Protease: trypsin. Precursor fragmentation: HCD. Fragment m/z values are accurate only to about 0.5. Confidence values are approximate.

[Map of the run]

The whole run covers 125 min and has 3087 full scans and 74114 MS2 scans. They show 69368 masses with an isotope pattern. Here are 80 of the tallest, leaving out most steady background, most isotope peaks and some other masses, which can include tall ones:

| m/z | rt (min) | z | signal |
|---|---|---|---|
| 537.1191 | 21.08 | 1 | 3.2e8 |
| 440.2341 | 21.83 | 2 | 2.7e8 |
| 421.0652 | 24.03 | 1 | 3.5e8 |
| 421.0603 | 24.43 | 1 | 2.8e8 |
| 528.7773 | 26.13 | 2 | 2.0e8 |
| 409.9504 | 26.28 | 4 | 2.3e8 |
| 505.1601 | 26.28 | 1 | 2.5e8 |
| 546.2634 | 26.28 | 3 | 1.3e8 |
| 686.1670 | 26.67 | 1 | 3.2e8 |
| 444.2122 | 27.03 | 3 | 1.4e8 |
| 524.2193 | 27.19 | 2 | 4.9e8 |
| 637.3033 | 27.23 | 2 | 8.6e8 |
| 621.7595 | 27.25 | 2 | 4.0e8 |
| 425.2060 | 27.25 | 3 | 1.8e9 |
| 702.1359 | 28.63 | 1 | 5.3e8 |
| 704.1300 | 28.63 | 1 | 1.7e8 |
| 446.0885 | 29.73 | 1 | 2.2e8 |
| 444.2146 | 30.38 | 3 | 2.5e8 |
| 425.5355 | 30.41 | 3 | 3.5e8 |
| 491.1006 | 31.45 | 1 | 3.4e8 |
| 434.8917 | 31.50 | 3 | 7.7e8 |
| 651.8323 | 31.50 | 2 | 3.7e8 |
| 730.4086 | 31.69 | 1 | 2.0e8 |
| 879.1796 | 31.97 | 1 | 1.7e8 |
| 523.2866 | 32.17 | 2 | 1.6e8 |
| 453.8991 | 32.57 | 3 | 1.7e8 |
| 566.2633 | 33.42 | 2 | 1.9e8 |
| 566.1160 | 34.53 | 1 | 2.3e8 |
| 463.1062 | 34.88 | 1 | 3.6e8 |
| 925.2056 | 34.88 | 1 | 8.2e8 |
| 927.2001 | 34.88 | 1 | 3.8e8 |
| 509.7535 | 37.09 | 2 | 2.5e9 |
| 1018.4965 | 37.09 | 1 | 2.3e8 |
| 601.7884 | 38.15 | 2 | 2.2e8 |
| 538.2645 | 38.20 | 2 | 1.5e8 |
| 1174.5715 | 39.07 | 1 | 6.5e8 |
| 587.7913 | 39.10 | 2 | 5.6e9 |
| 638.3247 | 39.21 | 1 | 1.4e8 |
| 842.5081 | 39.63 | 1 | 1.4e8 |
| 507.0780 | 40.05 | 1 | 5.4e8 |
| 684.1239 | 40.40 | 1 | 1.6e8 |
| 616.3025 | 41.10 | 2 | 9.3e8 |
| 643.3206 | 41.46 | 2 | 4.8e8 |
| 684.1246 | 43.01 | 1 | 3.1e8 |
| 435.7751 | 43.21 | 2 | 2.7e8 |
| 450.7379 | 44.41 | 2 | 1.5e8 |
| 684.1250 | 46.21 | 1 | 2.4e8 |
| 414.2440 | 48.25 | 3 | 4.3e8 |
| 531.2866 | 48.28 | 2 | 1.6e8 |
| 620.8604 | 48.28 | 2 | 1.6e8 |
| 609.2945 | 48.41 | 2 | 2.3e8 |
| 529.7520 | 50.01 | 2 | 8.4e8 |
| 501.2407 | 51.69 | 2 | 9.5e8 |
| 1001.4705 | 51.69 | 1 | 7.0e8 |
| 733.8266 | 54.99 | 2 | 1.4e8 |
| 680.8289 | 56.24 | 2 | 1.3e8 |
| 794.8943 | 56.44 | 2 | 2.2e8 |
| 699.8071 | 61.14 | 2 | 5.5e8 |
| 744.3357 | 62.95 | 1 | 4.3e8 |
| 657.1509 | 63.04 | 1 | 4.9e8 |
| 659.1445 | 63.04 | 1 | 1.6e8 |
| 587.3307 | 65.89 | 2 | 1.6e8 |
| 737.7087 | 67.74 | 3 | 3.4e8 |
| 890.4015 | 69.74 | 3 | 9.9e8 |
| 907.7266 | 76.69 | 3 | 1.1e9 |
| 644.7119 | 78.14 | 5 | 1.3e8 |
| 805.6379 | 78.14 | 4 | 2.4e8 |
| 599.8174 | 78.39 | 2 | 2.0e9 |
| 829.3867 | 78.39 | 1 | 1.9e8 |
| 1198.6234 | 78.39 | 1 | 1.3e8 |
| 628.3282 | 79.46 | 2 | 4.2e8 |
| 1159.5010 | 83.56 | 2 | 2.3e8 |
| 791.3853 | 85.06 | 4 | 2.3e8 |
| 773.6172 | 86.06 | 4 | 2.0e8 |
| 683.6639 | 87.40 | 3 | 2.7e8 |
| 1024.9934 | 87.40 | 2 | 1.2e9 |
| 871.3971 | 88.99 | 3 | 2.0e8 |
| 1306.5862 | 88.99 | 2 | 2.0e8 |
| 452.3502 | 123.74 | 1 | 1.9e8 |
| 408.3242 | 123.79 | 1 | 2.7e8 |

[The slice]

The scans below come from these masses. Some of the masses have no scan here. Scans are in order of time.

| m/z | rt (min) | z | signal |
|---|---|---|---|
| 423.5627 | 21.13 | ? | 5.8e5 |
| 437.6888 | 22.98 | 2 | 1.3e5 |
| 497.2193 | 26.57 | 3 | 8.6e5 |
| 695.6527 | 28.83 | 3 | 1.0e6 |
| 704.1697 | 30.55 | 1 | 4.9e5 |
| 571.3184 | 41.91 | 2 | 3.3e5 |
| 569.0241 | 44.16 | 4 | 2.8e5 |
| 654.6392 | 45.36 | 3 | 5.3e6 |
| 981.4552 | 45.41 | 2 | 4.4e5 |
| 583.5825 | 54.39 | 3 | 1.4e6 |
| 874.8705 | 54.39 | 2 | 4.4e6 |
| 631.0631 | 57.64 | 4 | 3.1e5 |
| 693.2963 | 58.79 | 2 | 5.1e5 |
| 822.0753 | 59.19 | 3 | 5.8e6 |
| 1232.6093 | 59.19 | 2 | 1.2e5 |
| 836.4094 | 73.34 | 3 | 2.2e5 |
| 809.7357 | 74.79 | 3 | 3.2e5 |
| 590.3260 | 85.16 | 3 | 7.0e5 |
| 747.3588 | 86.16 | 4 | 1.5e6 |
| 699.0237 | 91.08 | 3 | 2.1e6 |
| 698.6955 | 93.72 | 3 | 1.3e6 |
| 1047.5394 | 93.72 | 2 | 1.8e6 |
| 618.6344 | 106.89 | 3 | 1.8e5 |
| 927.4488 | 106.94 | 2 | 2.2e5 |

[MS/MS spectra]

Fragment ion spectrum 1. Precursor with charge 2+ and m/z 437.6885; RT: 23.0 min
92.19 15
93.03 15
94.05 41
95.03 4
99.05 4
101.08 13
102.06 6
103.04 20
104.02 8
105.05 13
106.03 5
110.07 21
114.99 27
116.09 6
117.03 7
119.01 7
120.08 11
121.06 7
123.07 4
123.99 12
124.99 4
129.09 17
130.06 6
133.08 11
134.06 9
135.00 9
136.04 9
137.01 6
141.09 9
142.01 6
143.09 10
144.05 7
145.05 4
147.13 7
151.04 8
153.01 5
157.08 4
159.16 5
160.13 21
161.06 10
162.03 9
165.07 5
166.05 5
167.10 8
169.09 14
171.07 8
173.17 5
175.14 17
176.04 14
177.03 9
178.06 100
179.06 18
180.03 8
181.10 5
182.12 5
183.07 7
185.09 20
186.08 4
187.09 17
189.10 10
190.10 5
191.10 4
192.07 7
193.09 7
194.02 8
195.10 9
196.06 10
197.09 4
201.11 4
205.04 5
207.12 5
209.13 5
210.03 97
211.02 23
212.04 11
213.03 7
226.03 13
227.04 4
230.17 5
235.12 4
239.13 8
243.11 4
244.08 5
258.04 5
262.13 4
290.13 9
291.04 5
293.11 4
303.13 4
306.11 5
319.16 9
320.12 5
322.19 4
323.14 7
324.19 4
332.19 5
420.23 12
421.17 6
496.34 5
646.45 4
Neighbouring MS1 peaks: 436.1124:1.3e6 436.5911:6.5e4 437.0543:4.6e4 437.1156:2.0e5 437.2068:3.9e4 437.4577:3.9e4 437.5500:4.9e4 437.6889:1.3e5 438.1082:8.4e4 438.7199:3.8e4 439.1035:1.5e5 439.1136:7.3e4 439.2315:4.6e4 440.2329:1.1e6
Peak labels: 182.12 (y1 +Y) | 319.16 (y2 +H) | 420.23 (y3 +T) | 230.17 (b2 +DN) | 110.07 (Imm-H) | 136.04 (Imm-Y)
Hits:
#1 DNPQTHY	0.35

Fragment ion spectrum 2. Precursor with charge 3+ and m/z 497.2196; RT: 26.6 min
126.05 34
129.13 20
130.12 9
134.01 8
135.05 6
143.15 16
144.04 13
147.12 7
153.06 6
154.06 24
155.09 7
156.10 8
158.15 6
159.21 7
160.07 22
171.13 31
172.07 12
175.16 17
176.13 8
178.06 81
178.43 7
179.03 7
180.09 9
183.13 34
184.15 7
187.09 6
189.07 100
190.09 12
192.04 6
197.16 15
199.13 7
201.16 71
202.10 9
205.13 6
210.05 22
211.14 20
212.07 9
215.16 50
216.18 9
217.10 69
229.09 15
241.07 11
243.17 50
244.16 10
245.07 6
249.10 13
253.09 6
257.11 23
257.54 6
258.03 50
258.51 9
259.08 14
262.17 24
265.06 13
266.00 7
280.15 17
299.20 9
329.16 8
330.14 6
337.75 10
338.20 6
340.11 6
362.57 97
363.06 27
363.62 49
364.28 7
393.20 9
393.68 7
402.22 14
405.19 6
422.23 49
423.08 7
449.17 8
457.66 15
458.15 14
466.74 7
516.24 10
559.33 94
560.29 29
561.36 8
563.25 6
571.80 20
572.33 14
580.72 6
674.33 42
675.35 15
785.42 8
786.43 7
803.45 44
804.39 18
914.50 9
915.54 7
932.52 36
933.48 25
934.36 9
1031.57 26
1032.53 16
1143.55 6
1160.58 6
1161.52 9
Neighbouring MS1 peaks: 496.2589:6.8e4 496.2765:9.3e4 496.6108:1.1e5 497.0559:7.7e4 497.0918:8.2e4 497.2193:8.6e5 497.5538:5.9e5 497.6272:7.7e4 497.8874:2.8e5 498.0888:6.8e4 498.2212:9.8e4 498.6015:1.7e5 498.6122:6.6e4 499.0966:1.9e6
Peak labels: 147.12 (y1 +K) | 674.33 (y6) | 337.75 (y6 2+) | 803.45 (y7 +E) | 402.22 (y7 2+) | 258.03 (b2 +QE) | 457.66 (b8 2+) | 1143.55 (b10 +TE) | 572.33 (b10 2+) | 129.13 (y1-H2O) | 458.15 (y4-H2O) | 241.07 (b2-NH3) | 563.25 (b10-H2O 2+) | 159.21 (Imm-W) | 675.35 (y6 13C) | 804.39 (y7 13C)
Hits:
#1 QEWADGEPTEAEK	0.40

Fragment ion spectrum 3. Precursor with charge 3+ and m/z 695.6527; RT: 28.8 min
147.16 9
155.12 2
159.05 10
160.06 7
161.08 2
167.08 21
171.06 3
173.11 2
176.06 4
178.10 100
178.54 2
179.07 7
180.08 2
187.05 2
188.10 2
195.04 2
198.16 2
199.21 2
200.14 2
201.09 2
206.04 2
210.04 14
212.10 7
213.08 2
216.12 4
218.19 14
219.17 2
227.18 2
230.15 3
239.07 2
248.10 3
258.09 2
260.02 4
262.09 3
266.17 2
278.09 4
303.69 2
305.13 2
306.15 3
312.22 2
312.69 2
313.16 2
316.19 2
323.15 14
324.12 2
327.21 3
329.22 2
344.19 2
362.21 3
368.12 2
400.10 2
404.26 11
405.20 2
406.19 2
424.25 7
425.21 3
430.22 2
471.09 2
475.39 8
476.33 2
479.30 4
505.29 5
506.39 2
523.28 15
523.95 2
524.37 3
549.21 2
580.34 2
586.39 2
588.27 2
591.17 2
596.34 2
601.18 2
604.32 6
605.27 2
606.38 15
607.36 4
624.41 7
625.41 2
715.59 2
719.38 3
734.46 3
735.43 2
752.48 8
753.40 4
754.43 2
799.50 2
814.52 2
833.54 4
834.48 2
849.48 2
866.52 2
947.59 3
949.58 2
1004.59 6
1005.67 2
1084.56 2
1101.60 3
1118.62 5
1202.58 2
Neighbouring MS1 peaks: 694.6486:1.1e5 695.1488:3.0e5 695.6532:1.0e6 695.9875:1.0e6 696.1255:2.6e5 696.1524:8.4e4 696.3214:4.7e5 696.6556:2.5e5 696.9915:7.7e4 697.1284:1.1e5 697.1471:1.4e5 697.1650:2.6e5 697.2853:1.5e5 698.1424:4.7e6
Peak labels: 147.16 (y1 +K) | 218.19 (y2 +A) | 404.26 (y3 +W) | 475.39 (y4 +A) | 604.32 (y5 +E) | 719.38 (y6 +D) | 833.54 (y7 +N) | 947.59 (y8 +N) | 1004.59 (y9 +G) | 1118.62 (y10 +N) | 323.15 (b2 +(+57.02)-HQ) | 424.25 (b3 +T) | 523.28 (b4 +V) | 624.41 (b5 +T) | 312.69 (b5 2+) | 752.48 (b6 +Q) | 306.15 (b2-NH3) | 406.19 (b3-H2O) | 505.29 (b4-H2O) | 606.38 (b5-H2O) | 734.46 (b6-H2O) | 167.08 (a1) | 159.05 (Imm-W) | 405.20 (y3 13C) | 476.33 (y4 13C) | 605.27 (y5 13C) | 625.41 (b5 13C) | 753.40 (b6 13C) | 834.48 (y7 13C) | 1005.67 (y9 13C)
Hits:
#1 (+57.02)-HQTVTQNTNGNNDEAWAK	0.80
#2 H(+57.02)QTVTQNTNGNNDEAWAK	0.10

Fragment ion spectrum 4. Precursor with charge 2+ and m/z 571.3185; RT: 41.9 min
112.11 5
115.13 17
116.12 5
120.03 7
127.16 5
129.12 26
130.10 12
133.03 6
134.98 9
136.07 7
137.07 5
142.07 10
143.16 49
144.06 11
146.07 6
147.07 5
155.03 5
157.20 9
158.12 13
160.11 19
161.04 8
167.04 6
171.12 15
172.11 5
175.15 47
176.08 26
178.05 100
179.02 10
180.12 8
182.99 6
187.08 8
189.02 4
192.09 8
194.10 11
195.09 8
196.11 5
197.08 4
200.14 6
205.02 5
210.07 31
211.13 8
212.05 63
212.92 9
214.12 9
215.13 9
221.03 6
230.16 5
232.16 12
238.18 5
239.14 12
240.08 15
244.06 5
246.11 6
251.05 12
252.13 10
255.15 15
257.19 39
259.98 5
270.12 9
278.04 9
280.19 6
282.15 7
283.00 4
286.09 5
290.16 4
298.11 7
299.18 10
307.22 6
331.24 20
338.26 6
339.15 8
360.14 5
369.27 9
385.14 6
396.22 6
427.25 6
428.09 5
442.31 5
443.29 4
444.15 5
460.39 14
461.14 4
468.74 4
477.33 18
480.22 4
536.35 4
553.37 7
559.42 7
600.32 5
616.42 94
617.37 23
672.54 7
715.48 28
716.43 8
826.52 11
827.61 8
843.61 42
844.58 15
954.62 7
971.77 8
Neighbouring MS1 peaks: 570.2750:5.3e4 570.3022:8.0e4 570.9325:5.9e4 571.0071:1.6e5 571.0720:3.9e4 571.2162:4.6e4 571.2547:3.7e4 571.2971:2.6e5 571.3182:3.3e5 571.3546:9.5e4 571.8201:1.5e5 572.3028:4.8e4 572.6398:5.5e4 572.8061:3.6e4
Peak labels: 175.15 (y1 +R) | 232.16 (y2 +G) | 331.24 (y3 +V) | 460.39 (y4 +E) | 559.42 (y5 +V) | 616.42 (y6 +G) | 715.48 (y7 +V) | 843.61 (y8 +Q) | 171.12 (b2 +GI) | 299.18 (b3 +Q) | 427.25 (b4 +Q) | 157.20 (y1-H2O) | 158.12 (y1-NH3) | 442.31 (y4-H2O) | 826.52 (y8-NH3) | 954.62 (y9-NH3) | 282.15 (b3-NH3) | 143.16 (a2) | 617.37 (y6 13C) | 716.43 (y7 13C) | 827.61 (y8-NH3 13C) | 844.58 (y8 13C)
Hits:
#1 GIQQVGVEVGR	0.99

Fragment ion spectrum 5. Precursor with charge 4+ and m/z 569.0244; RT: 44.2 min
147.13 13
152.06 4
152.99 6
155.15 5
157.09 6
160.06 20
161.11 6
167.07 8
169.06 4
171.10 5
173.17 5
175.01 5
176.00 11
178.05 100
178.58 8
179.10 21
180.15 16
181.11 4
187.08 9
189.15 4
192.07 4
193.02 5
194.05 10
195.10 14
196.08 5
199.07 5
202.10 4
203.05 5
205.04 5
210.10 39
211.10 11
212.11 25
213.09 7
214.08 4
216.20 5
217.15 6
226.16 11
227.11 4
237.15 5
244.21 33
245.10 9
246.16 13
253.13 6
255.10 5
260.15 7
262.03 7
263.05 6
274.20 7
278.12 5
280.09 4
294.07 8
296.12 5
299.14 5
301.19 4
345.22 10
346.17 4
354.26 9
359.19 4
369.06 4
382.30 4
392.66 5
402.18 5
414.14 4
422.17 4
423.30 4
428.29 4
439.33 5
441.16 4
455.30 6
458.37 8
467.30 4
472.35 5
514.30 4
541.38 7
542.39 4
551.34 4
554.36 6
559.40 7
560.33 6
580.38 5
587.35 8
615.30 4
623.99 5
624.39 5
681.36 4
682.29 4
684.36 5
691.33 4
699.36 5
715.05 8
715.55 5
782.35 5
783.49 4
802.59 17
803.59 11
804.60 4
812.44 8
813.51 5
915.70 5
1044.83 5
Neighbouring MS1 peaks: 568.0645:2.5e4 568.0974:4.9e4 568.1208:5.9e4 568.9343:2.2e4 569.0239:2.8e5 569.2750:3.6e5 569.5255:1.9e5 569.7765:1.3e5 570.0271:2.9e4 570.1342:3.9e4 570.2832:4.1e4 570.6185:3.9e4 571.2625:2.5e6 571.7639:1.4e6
Peak labels: 147.13 (y1 +K) | 244.21 (y2 +P) | 345.22 (y3 +T) | 458.37 (y4 +L) | 587.35 (y5 +E) | 715.55 (y6 +K) | 802.59 (y7 +S) | 580.38 (y10 2+ +DEL) | 467.30 (b4) | 554.36 (b5 +S) | 812.44 (b7 +EE) | 226.16 (y2-H2O) | 187.08 (a2) | 803.59 (y7 13C) | 813.51 (b7 13C)
Hits:
#1 LTDHSEETNSDELSKELTPK	0.99

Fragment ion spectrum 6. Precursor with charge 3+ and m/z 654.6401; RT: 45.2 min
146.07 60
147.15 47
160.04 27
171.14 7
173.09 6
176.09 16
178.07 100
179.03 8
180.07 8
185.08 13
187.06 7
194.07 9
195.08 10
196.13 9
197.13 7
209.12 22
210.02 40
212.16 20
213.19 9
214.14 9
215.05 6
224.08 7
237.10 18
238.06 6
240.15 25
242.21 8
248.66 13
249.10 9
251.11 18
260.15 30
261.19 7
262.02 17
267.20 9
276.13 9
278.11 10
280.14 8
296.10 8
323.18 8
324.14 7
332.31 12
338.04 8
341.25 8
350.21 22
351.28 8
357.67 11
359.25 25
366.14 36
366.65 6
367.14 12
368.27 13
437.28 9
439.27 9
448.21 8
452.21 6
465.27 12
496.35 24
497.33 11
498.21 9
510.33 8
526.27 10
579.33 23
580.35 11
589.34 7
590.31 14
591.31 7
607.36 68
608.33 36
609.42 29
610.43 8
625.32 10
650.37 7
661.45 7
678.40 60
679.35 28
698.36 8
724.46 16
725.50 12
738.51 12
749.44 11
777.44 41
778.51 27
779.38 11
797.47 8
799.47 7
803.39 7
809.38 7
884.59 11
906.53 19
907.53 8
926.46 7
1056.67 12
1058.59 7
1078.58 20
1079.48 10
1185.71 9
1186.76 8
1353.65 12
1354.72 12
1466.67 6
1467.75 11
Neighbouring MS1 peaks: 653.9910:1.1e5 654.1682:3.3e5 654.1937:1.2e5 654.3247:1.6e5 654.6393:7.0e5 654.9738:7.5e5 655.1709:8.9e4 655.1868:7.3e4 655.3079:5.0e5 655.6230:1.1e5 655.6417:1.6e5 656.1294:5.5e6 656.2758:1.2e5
Peak labels: 260.15 (y2 +LK) | 359.25 (y3 +V) | 496.35 (y4 +H) | 724.46 (y6 +DI) | 884.59 (y7 +C(+57.02)) | 1056.67 (y9 +GD) | 1185.71 (y10 +E) | 240.15 (b2 +(-17.03)-QQ) | 341.25 (b3 +T) | 607.36 (b5 +EH) | 777.44 (b7 +AV) | 906.53 (b8 +E) | 1078.58 (b10 +GD) | 1353.65 (b12 +C(+57.02)D) | 1466.67 (b13 +I) | 242.21 (y2-H2O) | 323.18 (b3-H2O) | 452.21 (b4-H2O) | 589.34 (b5-H2O) | 590.31 (b5-NH3) | 661.45 (b6-NH3) | 212.16 (a2) | 579.33 (a5) | 650.37 (a6) | 749.44 (a7) | 678.40 (b6 or y12 2+) | 591.31 (b5-NH3 13C) | 608.33 (b5 13C) | 907.53 (b8 13C) | 1079.48 (b10 13C) | 1186.76 (y10 13C) | 1354.72 (b12 13C)
Hits:
#1 (-17.03)-QQTEHAVEGDC(+57.02)DIHVLK	0.99

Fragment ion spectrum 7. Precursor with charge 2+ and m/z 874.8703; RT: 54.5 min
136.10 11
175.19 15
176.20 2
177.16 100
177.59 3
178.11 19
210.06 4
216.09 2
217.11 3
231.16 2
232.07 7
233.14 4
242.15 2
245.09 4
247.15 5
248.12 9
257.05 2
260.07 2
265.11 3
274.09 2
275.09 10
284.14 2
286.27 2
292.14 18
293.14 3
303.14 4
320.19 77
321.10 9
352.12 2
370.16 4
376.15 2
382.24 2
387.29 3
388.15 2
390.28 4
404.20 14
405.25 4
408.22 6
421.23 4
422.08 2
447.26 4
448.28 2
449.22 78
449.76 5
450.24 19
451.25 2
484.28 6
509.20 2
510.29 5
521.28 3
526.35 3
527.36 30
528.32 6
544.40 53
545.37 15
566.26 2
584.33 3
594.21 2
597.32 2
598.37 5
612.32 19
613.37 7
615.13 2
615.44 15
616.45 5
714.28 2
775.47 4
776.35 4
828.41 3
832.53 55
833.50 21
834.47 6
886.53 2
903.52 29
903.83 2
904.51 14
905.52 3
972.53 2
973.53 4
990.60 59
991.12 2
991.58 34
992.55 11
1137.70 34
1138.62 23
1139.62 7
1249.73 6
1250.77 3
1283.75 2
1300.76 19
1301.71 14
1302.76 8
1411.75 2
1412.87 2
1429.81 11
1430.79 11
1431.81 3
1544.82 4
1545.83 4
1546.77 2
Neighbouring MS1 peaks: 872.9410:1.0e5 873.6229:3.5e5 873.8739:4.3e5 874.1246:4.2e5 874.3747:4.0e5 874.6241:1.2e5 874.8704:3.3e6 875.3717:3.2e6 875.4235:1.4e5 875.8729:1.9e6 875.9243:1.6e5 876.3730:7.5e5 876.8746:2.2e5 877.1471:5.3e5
Peak labels: 175.19 (y1 +R) | 390.28 (y3 +SQ) | 447.26 (y4 +G) | 544.40 (y5 +P) | 615.44 (y6 +A) | 775.47 (y7 +C(+57.02)) | 832.53 (y8 +G) | 903.52 (y9 +A) | 990.60 (y10 +S) | 1137.70 (y11 +F) | 1300.76 (y12 +Y) | 1429.81 (y13 +E) | 1544.82 (y14 +D) | 320.19 (b2 +(+57.02)-FD) | 449.22 (b3 +E) | 612.32 (b4 +Y) | 286.27 (y2-NH3) | 526.35 (y5-H2O) | 527.36 (y5-NH3) | 597.32 (y6-H2O) | 598.37 (y6-NH3) | 886.53 (y9-NH3) | 972.53 (y10-H2O) | 973.53 (y10-NH3) | 1283.75 (y12-NH3) | 1411.75 (y13-H2O) | 828.41 (b6-H2O) | 177.16 (a1) | 292.14 (a2) | 421.23 (a3) | 584.33 (a4) | 136.10 (Imm-Y) | 528.32 (y5-NH3 13C) | 545.37 (y5 13C) | 613.37 (b4 13C) | 616.45 (y6 13C) | 833.50 (y8 13C) | 1138.62 (y11 13C) | 1301.71 (y12 13C) | 1430.79 (y13 13C) | 1545.83 (y14 13C)
Hits:
#1 (+57.02)-FDEYFSAGC(+57.02)APGSQR	0.90

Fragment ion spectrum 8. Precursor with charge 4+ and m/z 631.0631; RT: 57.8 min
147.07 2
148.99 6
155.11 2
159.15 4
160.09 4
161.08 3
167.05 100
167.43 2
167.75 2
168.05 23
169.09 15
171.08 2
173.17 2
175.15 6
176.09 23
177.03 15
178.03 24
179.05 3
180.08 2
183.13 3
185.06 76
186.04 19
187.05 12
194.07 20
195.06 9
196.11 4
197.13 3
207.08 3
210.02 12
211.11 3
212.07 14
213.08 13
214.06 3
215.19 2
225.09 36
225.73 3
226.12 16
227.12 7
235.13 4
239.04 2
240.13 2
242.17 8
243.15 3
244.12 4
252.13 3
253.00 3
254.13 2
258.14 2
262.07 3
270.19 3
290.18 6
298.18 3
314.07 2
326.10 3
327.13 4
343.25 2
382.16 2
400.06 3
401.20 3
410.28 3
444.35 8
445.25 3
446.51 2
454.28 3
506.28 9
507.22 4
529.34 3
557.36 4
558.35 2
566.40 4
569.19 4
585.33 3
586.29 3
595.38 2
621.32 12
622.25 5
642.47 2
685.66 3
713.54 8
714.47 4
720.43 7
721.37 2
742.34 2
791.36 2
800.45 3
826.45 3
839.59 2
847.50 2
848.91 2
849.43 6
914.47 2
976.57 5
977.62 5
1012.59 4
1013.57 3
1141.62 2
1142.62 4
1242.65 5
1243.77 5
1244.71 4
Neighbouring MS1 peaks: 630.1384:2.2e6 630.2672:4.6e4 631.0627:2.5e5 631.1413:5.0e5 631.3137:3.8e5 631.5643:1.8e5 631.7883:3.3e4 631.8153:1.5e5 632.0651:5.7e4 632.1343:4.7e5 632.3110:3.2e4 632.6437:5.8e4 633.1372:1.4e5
Peak labels: 175.15 (y1 +R) | 290.18 (y2 +D) | 210.02 (y3 2+ +E) | 506.28 (y4 +S) | 621.32 (y5 +D) | 720.43 (y6 +V) | 849.43 (y7 +E) | 1141.62 (y9 +EY) | 1242.65 (y10 +T) | 270.19 (b2 +(+57.02)-VL) | 642.47 (b5 +KED) | 713.54 (b6 +A) | 826.45 (b7 +L) | 401.20 (y3-H2O) | 242.17 (a2) | 507.22 (y4 13C) | 622.25 (y5 13C) | 714.47 (b6 13C) | 721.37 (y6 13C) | 1243.77 (y10 13C)
Hits:
#1 (+57.02)-VLKEDALPDLKTEYEVDSEDR	0.45
#2 VLKE(+57.02)DALPDLKTEYEVDSEDR	0.15
#3 VLKED(+57.02)ALPDLKTEYEVDSEDR	0.10

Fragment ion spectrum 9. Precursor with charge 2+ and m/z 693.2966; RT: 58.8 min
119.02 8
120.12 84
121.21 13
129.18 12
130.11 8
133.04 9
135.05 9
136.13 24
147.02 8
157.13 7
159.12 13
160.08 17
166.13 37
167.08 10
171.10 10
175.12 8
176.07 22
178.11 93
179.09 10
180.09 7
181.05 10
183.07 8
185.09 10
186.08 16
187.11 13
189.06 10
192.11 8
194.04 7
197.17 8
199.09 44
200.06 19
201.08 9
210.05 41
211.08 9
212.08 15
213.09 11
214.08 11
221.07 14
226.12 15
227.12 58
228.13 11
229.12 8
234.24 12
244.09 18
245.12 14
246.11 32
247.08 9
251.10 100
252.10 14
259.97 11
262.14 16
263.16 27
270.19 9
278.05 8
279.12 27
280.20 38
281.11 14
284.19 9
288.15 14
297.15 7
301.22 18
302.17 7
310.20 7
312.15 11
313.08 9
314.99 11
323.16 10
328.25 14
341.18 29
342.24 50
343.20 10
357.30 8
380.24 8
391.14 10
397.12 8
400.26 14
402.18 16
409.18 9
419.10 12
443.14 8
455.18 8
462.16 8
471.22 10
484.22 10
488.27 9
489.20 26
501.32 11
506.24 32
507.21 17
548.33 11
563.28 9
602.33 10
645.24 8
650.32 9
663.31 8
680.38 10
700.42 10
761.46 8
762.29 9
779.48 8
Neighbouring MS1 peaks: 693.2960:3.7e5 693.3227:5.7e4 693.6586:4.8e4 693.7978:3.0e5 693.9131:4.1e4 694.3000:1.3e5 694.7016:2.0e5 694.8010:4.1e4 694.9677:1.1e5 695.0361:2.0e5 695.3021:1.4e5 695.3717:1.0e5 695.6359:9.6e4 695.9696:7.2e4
Peak labels: 166.13 (y1 +F) | 280.20 (y2 +N) | 409.18 (y3 +E) | 506.24 (y4 +P) | 279.12 (b2 +DY) | 380.24 (b3 +T) | 680.38 (b6 +GEN) | 779.48 (b7 +V) | 419.10 (b4-H2O) | 663.31 (b6-NH3) | 762.29 (b7-NH3) | 251.10 (a2) | 120.12 (Imm-F) | 136.13 (Imm-Y)
Hits:
#1 DYTGENVTPENF	0.99

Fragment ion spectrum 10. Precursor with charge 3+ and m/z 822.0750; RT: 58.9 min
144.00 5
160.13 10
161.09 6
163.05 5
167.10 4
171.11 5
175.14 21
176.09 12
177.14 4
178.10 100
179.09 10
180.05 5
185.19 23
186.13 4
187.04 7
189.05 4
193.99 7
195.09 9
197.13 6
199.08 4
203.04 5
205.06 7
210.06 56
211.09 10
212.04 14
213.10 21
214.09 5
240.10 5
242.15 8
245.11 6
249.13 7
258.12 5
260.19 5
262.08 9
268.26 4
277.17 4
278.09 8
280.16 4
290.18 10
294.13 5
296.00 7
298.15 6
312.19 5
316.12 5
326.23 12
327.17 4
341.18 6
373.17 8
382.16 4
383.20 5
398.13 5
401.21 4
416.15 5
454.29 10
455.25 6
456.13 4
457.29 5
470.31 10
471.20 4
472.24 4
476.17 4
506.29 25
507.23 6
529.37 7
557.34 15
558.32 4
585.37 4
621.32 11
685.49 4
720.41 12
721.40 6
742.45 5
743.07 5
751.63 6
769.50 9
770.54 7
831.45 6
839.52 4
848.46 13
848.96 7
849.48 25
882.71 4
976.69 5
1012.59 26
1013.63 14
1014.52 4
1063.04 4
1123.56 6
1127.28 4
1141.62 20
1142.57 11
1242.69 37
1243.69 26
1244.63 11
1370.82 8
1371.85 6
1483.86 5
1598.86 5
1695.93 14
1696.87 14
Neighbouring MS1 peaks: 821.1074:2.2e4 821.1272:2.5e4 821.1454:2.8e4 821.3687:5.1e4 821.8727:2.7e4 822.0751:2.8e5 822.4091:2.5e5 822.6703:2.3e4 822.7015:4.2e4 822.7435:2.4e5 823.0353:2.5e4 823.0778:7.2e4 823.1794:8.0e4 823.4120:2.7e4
Peak labels: 175.14 (y1 +R) | 290.18 (y2 +D) | 210.06 (y3 2+ +E) | 506.29 (y4 +S) | 621.32 (y5 +D) | 720.41 (y6 +V) | 849.48 (y7 +E) | 1012.59 (y8 +Y) | 1141.62 (y9 +E) | 1242.69 (y10 +T) | 1370.82 (y11 +K) | 1483.86 (y12 +L) | 742.45 (y12 2+) | 1598.86 (y13 +D) | 1695.93 (y14 +P) | 213.10 (b2 +VL) | 470.31 (b4 +KE) | 585.37 (b5 +D) | 769.50 (b7 +AL) | 401.21 (y3-H2O) | 831.45 (y7-H2O) | 1123.56 (y9-H2O) | 185.19 (a2) | 557.34 (a5) | 848.46 (y14 2+ or b8-H2O) | 471.20 (b4 13C) | 507.23 (y4 13C) | 721.40 (y6 13C) | 1013.63 (y8 13C) | 1142.57 (y9 13C) | 1243.69 (y10 13C) | 1371.85 (y11 13C) | 1696.87 (y14 13C)
Hits:
#1 VLKEDALPDLKTEYEVDSEDR	0.99

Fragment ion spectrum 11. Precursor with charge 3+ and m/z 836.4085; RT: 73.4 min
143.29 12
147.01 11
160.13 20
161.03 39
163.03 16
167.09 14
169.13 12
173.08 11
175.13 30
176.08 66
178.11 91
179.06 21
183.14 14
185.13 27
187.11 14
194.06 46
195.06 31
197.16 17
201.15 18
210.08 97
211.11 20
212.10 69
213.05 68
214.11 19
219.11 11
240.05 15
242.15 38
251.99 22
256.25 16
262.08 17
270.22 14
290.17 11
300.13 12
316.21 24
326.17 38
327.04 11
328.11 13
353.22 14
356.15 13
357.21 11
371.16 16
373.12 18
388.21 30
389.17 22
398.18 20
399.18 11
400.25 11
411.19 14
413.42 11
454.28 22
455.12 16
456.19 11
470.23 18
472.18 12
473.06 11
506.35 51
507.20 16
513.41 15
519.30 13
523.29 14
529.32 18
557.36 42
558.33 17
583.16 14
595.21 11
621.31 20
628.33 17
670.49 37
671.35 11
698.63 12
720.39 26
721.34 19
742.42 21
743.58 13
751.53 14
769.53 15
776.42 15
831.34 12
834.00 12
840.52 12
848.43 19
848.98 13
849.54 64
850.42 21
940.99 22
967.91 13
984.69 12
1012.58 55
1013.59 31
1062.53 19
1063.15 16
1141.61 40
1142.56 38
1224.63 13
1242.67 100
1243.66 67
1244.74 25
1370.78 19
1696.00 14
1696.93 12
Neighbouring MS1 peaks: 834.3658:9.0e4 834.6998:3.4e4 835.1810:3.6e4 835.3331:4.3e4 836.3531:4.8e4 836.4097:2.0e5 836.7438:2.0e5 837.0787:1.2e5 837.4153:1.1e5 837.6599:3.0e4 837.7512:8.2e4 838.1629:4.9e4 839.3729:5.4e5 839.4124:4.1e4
Against scan 10, the neutral mass is about 43.00 Da heavier. Shared peaks include scan 10's y6, y7, y8, y9, y10, y11, y12 2+ and y14. Shifted by that mass: scan 10's b2 to 256.25, b4 to 513.41, b5 to 628.33.
Peak labels: 175.13 (y1 +R) | 290.17 (y2 +D) | 506.35 (y4 +SE) | 621.31 (y5 +D) | 720.39 (y6 +V) | 849.54 (y7 +E) | 1012.58 (y8 +Y) | 1141.61 (y9 +E) | 1242.67 (y10 +T) | 1370.78 (y11 +K) | 742.42 (y12 2+ +L) | 1696.00 (y14 +PD) | 848.43 (y14 2+) | 1062.53 (y18 2+) | 143.29 (b1 +(+43.01)-V) | 256.25 (b2 +L) | 513.41 (b4 +KE) | 628.33 (b5 +D) | 1224.63 (y10-H2O) | 507.20 (y4 13C) | 850.42 (y7 13C) | 1013.59 (y8 13C) | 1243.66 (y10 13C) | 1696.93 (y14 13C)
Hits:
#1 (+43.01)-VLKEDALPDLKTEYEVDSEDR	0.80

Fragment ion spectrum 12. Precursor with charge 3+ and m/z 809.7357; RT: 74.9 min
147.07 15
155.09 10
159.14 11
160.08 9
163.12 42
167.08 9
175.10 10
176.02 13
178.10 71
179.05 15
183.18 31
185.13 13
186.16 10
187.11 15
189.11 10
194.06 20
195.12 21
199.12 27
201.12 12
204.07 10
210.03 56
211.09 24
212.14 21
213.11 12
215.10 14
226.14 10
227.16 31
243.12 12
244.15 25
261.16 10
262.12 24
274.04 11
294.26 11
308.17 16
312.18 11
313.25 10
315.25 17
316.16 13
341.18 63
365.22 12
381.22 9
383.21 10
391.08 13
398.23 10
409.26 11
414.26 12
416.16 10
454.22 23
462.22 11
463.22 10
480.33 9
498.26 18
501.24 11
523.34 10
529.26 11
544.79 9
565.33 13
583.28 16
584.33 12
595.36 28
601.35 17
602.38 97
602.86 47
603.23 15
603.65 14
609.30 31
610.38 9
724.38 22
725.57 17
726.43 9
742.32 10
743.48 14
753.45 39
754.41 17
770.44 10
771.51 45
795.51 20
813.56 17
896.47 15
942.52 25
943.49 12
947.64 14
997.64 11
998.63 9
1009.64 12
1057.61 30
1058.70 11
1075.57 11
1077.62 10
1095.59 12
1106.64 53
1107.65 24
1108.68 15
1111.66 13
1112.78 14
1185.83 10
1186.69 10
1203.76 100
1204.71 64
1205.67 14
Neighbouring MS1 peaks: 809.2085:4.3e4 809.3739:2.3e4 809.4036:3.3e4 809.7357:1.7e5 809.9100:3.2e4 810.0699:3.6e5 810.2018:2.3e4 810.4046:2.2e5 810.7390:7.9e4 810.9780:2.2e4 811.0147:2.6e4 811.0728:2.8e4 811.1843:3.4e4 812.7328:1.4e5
Peak labels: 147.07 (y1 +K) | 262.12 (y2 +D) | 391.08 (y3 +E) | 462.22 (y4 +A) | 609.30 (y5 +F) | 724.38 (y6 +D) | 795.51 (y7 +A) | 896.47 (y8 +T) | 1009.64 (y9 +L) | 1106.64 (y10 +P) | 1203.76 (y11 +P) | 602.38 (y11 2+) | 243.12 (b2 +EI) | 601.35 (b5 +DKD) | 771.51 (b7 +AV) | 997.64 (b9 +PE) | 1111.66 (b10 +N) | 753.45 (b7-H2O) | 610.38 (y5 13C) | 754.41 (b7-H2O 13C) | 1107.65 (y10 13C) | 1204.71 (y11 13C)
Hits:
#1 EIDKDAVPENLPPLTADFAEDK	0.99

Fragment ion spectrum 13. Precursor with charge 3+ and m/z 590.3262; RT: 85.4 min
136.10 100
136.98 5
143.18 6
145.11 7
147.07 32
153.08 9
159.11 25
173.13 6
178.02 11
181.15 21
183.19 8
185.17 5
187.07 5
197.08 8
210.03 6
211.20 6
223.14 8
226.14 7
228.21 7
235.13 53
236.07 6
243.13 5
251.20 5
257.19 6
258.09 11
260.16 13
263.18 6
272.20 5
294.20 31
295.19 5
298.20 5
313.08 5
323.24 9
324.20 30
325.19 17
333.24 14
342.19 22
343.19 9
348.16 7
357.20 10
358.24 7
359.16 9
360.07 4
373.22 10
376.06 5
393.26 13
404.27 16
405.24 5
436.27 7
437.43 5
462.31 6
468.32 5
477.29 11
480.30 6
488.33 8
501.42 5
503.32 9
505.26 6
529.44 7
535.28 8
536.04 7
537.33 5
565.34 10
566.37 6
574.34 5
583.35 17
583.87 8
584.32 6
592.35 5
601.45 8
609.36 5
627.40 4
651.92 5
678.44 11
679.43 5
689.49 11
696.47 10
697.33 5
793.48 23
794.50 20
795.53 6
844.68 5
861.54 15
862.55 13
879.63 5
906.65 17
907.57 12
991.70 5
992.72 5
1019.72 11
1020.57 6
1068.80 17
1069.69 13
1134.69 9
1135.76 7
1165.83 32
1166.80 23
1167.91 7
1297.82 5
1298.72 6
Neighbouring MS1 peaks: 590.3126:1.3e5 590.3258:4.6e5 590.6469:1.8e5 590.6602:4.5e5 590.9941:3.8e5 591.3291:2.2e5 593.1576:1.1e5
Peak labels: 147.07 (y1 +K) | 260.16 (y2 +L) | 373.22 (y3 +L) | 488.33 (y4 +D) | 601.45 (y5 +I) | 1068.80 (y9) | 1165.83 (y10 +P) | 651.92 (y11 2+ +H) | 503.32 (y13 3+ +GF) | 263.18 (b2 +VY) | 477.29 (y8-H2O 2+) | 235.13 (a2) | 583.35 (y10 2+ or y5-H2O) | 136.10 (Imm-Y) | 1069.69 (y9 13C) | 1166.80 (y10 13C)
Hits:
#1 VYGFHPPQIEIDLLK	0.99

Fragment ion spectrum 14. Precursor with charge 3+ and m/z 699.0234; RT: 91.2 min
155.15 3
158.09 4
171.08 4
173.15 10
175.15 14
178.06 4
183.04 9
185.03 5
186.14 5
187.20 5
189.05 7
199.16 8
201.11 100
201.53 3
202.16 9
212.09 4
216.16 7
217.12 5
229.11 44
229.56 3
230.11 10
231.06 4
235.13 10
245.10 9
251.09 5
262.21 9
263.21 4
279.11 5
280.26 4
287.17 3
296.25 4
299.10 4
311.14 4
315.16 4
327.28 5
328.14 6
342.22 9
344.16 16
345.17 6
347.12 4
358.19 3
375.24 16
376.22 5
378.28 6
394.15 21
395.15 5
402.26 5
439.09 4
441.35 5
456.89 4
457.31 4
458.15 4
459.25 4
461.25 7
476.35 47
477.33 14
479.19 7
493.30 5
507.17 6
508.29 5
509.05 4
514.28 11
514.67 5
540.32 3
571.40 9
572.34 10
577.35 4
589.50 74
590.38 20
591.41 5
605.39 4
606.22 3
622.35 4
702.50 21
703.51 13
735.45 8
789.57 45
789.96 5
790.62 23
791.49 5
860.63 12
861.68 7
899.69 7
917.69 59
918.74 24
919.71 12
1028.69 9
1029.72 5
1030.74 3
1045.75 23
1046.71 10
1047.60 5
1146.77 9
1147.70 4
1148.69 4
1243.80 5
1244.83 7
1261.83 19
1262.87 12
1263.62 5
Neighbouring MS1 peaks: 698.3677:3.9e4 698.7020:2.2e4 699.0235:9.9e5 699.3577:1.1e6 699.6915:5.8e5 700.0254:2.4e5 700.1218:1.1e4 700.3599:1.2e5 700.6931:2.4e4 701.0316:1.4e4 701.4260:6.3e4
Peak labels: 175.15 (y1 +R) | 262.21 (y2 +S) | 375.24 (y3 +L) | 476.35 (y4 +T) | 589.50 (y5 +L) | 702.50 (y6 +L) | 789.57 (y7 +S) | 860.63 (y8 +A) | 1045.75 (y10 +QG) | 1146.77 (y11 +T) | 1261.83 (y12 +N(+0.98)) | 229.11 (b2 +DL) | 342.22 (b3 +L) | 457.31 (b4 +D) | 572.34 (b5 +D) | 735.45 (b6 +Y) | 571.40 (y5-H2O) | 1028.69 (y10-NH3) | 201.11 (a2) | 917.69 (y9 or b17 2+) | 376.22 (y3 13C) | 477.33 (y4 13C) | 590.38 (y5 13C) | 861.68 (y8 13C) | 1029.72 (y10-NH3 13C) | 1046.71 (y10 13C) | 1147.70 (y11 13C) | 1262.87 (y12 13C)
Hits:
#1 DLLDDYVN(+0.98)TQGASLLTLSR	0.65
#2 DLLDDYVNTQ(+0.98)GASLLTLSR	0.30

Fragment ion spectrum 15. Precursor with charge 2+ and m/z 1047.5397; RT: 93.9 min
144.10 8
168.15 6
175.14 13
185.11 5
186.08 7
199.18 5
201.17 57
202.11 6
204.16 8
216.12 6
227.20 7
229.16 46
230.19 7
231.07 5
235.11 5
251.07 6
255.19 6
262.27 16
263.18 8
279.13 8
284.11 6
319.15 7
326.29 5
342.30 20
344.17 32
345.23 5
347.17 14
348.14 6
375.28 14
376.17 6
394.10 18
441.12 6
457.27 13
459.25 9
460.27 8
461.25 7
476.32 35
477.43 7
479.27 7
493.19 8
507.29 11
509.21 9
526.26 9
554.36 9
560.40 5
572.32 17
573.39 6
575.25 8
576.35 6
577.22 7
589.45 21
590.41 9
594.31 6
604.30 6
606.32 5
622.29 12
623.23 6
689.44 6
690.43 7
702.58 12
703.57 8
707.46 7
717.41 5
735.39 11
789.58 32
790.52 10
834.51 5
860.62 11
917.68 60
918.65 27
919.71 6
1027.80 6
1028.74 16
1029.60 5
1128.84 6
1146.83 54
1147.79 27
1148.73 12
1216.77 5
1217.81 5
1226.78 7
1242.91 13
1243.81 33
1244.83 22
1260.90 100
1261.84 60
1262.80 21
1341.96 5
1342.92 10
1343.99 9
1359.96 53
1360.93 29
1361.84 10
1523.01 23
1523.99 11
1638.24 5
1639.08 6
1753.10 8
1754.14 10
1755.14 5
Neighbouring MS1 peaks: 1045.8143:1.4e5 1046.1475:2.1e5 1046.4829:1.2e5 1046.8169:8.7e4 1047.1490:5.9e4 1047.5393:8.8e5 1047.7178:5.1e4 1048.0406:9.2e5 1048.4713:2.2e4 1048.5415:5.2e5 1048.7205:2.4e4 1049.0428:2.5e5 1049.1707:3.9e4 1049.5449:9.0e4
Peak labels: 175.14 (y1 +R) | 262.27 (y2 +S) | 375.28 (y3 +L) | 476.32 (y4 +T) | 589.45 (y5 +L) | 702.58 (y6 +L) | 789.58 (y7 +S) | 860.62 (y8 +A) | 917.68 (y9 +G) | 1146.83 (y11 +TQ) | 1260.90 (y12 +N) | 1359.96 (y13 +V) | 1523.01 (y14 +Y) | 1753.10 (y16 +DD) | 229.16 (b2 +DL) | 342.30 (b3 +L) | 457.27 (b4 +D) | 572.32 (b5 +D) | 735.39 (b6 +Y) | 834.51 (b7 +V) | 1027.80 (y10-H2O) | 1028.74 (y10-NH3) | 1128.84 (y11-H2O) | 1341.96 (y13-H2O) | 1342.92 (y13-NH3) | 554.36 (b5-H2O) | 717.41 (b6-H2O) | 1216.77 (b11-H2O) | 201.17 (a2) | 707.46 (a6) | 459.25 (y9 2+ or y4-NH3) | 477.43 (y4 13C) | 573.39 (b5 13C) | 590.41 (y5 13C) | 790.52 (y7 13C) | 918.65 (y9 13C) | 1029.60 (y10-NH3 13C) | 1147.79 (y11 13C) | 1261.84 (y12 13C) | 1343.99 (y13-NH3 13C) | 1360.93 (y13 13C) | 1523.99 (y14 13C) | 1754.14 (y16 13C)
Hits:
#1 DLLDDYVNTQGASLLTLSR	0.99

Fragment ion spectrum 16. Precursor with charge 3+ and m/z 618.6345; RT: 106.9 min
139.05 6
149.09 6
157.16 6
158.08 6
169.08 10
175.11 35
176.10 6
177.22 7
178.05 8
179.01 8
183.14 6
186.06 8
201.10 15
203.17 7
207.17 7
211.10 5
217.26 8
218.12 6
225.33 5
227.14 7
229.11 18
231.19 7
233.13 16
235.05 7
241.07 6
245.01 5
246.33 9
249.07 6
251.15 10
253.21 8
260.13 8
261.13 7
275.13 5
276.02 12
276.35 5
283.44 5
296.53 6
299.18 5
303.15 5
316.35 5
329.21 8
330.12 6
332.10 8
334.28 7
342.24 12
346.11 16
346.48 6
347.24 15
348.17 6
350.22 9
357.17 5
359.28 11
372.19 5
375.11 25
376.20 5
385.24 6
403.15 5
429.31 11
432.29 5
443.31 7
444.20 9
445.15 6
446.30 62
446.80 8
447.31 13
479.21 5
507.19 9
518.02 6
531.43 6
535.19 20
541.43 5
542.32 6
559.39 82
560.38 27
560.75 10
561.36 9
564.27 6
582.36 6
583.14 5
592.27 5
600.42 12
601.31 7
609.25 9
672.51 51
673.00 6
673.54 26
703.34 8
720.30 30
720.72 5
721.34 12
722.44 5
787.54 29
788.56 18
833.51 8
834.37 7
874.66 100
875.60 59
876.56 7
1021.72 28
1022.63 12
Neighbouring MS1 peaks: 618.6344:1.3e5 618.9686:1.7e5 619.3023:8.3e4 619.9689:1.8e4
Peak labels: 175.11 (y1 +R) | 246.33 (y2 +A) | 359.28 (y3 +L) | 446.30 (y4 +S) | 559.39 (y5 +L) | 672.51 (y6 +L) | 787.54 (y7 +D) | 874.66 (y8 +S) | 1021.72 (y9 +F) | 276.02 (b2 +C(+57.02)D) | 375.11 (b3 +V) | 535.19 (b4 +C(+57.02)) | 592.27 (b5 +G) | 720.30 (b6 +Q) | 833.51 (b7 +L) | 157.16 (y1-H2O) | 229.11 (y2-NH3) | 342.24 (y3-NH3) | 542.32 (y5-NH3) | 357.17 (b3-H2O) | 703.34 (b6-NH3) | 507.19 (a4) | 376.20 (b3 13C) | 560.38 (y5 13C) | 788.56 (y7 13C) | 875.60 (y8 13C) | 1022.63 (y9 13C)
Hits:
#1 C(+57.02)DVC(+57.02)GQLFSDLLSLAR	0.99

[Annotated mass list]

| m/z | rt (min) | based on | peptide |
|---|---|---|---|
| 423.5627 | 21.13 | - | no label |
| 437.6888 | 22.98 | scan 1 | DNPQTHY (only a guess) |
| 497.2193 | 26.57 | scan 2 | QEWADGEPTEAEK (only a guess) |
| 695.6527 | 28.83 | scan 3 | (+57.02)-HQTVTQNTNGNNDEAWAK (site uncertain) |
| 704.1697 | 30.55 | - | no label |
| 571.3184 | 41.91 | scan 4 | GIQQVGVEVGR |
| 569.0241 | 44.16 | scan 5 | LTDHSEETNSDELSKELTPK |
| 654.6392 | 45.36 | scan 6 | (-17.03)-QQTEHAVEGDC(+57.02)DIHVLK |
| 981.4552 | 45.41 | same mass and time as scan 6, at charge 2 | (-17.03)-QQTEHAVEGDC(+57.02)DIHVLK |
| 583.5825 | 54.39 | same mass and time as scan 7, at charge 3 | (+57.02)-FDEYFSAGC(+57.02)APGSQR |
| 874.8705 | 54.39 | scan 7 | (+57.02)-FDEYFSAGC(+57.02)APGSQR |
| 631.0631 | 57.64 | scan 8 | (+57.02)-VLKEDALPDLKTEYEVDSEDR (only a guess) |
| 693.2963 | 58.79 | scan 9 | DYTGENVTPENF |
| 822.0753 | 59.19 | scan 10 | VLKEDALPDLKTEYEVDSEDR |
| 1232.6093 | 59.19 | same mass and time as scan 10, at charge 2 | VLKEDALPDLKTEYEVDSEDR |
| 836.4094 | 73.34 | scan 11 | (+43.01)-VLKEDALPDLKTEYEVDSEDR (uncertain) |
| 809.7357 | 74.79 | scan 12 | EIDKDAVPENLPPLTADFAEDK |
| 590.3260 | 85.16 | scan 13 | VYGFHPPQIEIDLLK |
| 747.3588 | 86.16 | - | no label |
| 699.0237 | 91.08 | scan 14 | DLLDDYVN(+0.98)TQGASLLTLSR (site uncertain) |
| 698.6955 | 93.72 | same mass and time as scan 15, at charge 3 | DLLDDYVNTQGASLLTLSR |
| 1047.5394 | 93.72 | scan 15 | DLLDDYVNTQGASLLTLSR |
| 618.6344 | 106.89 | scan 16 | C(+57.02)DVC(+57.02)GQLFSDLLSLAR |
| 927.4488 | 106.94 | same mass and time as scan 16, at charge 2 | C(+57.02)DVC(+57.02)GQLFSDLLSLAR |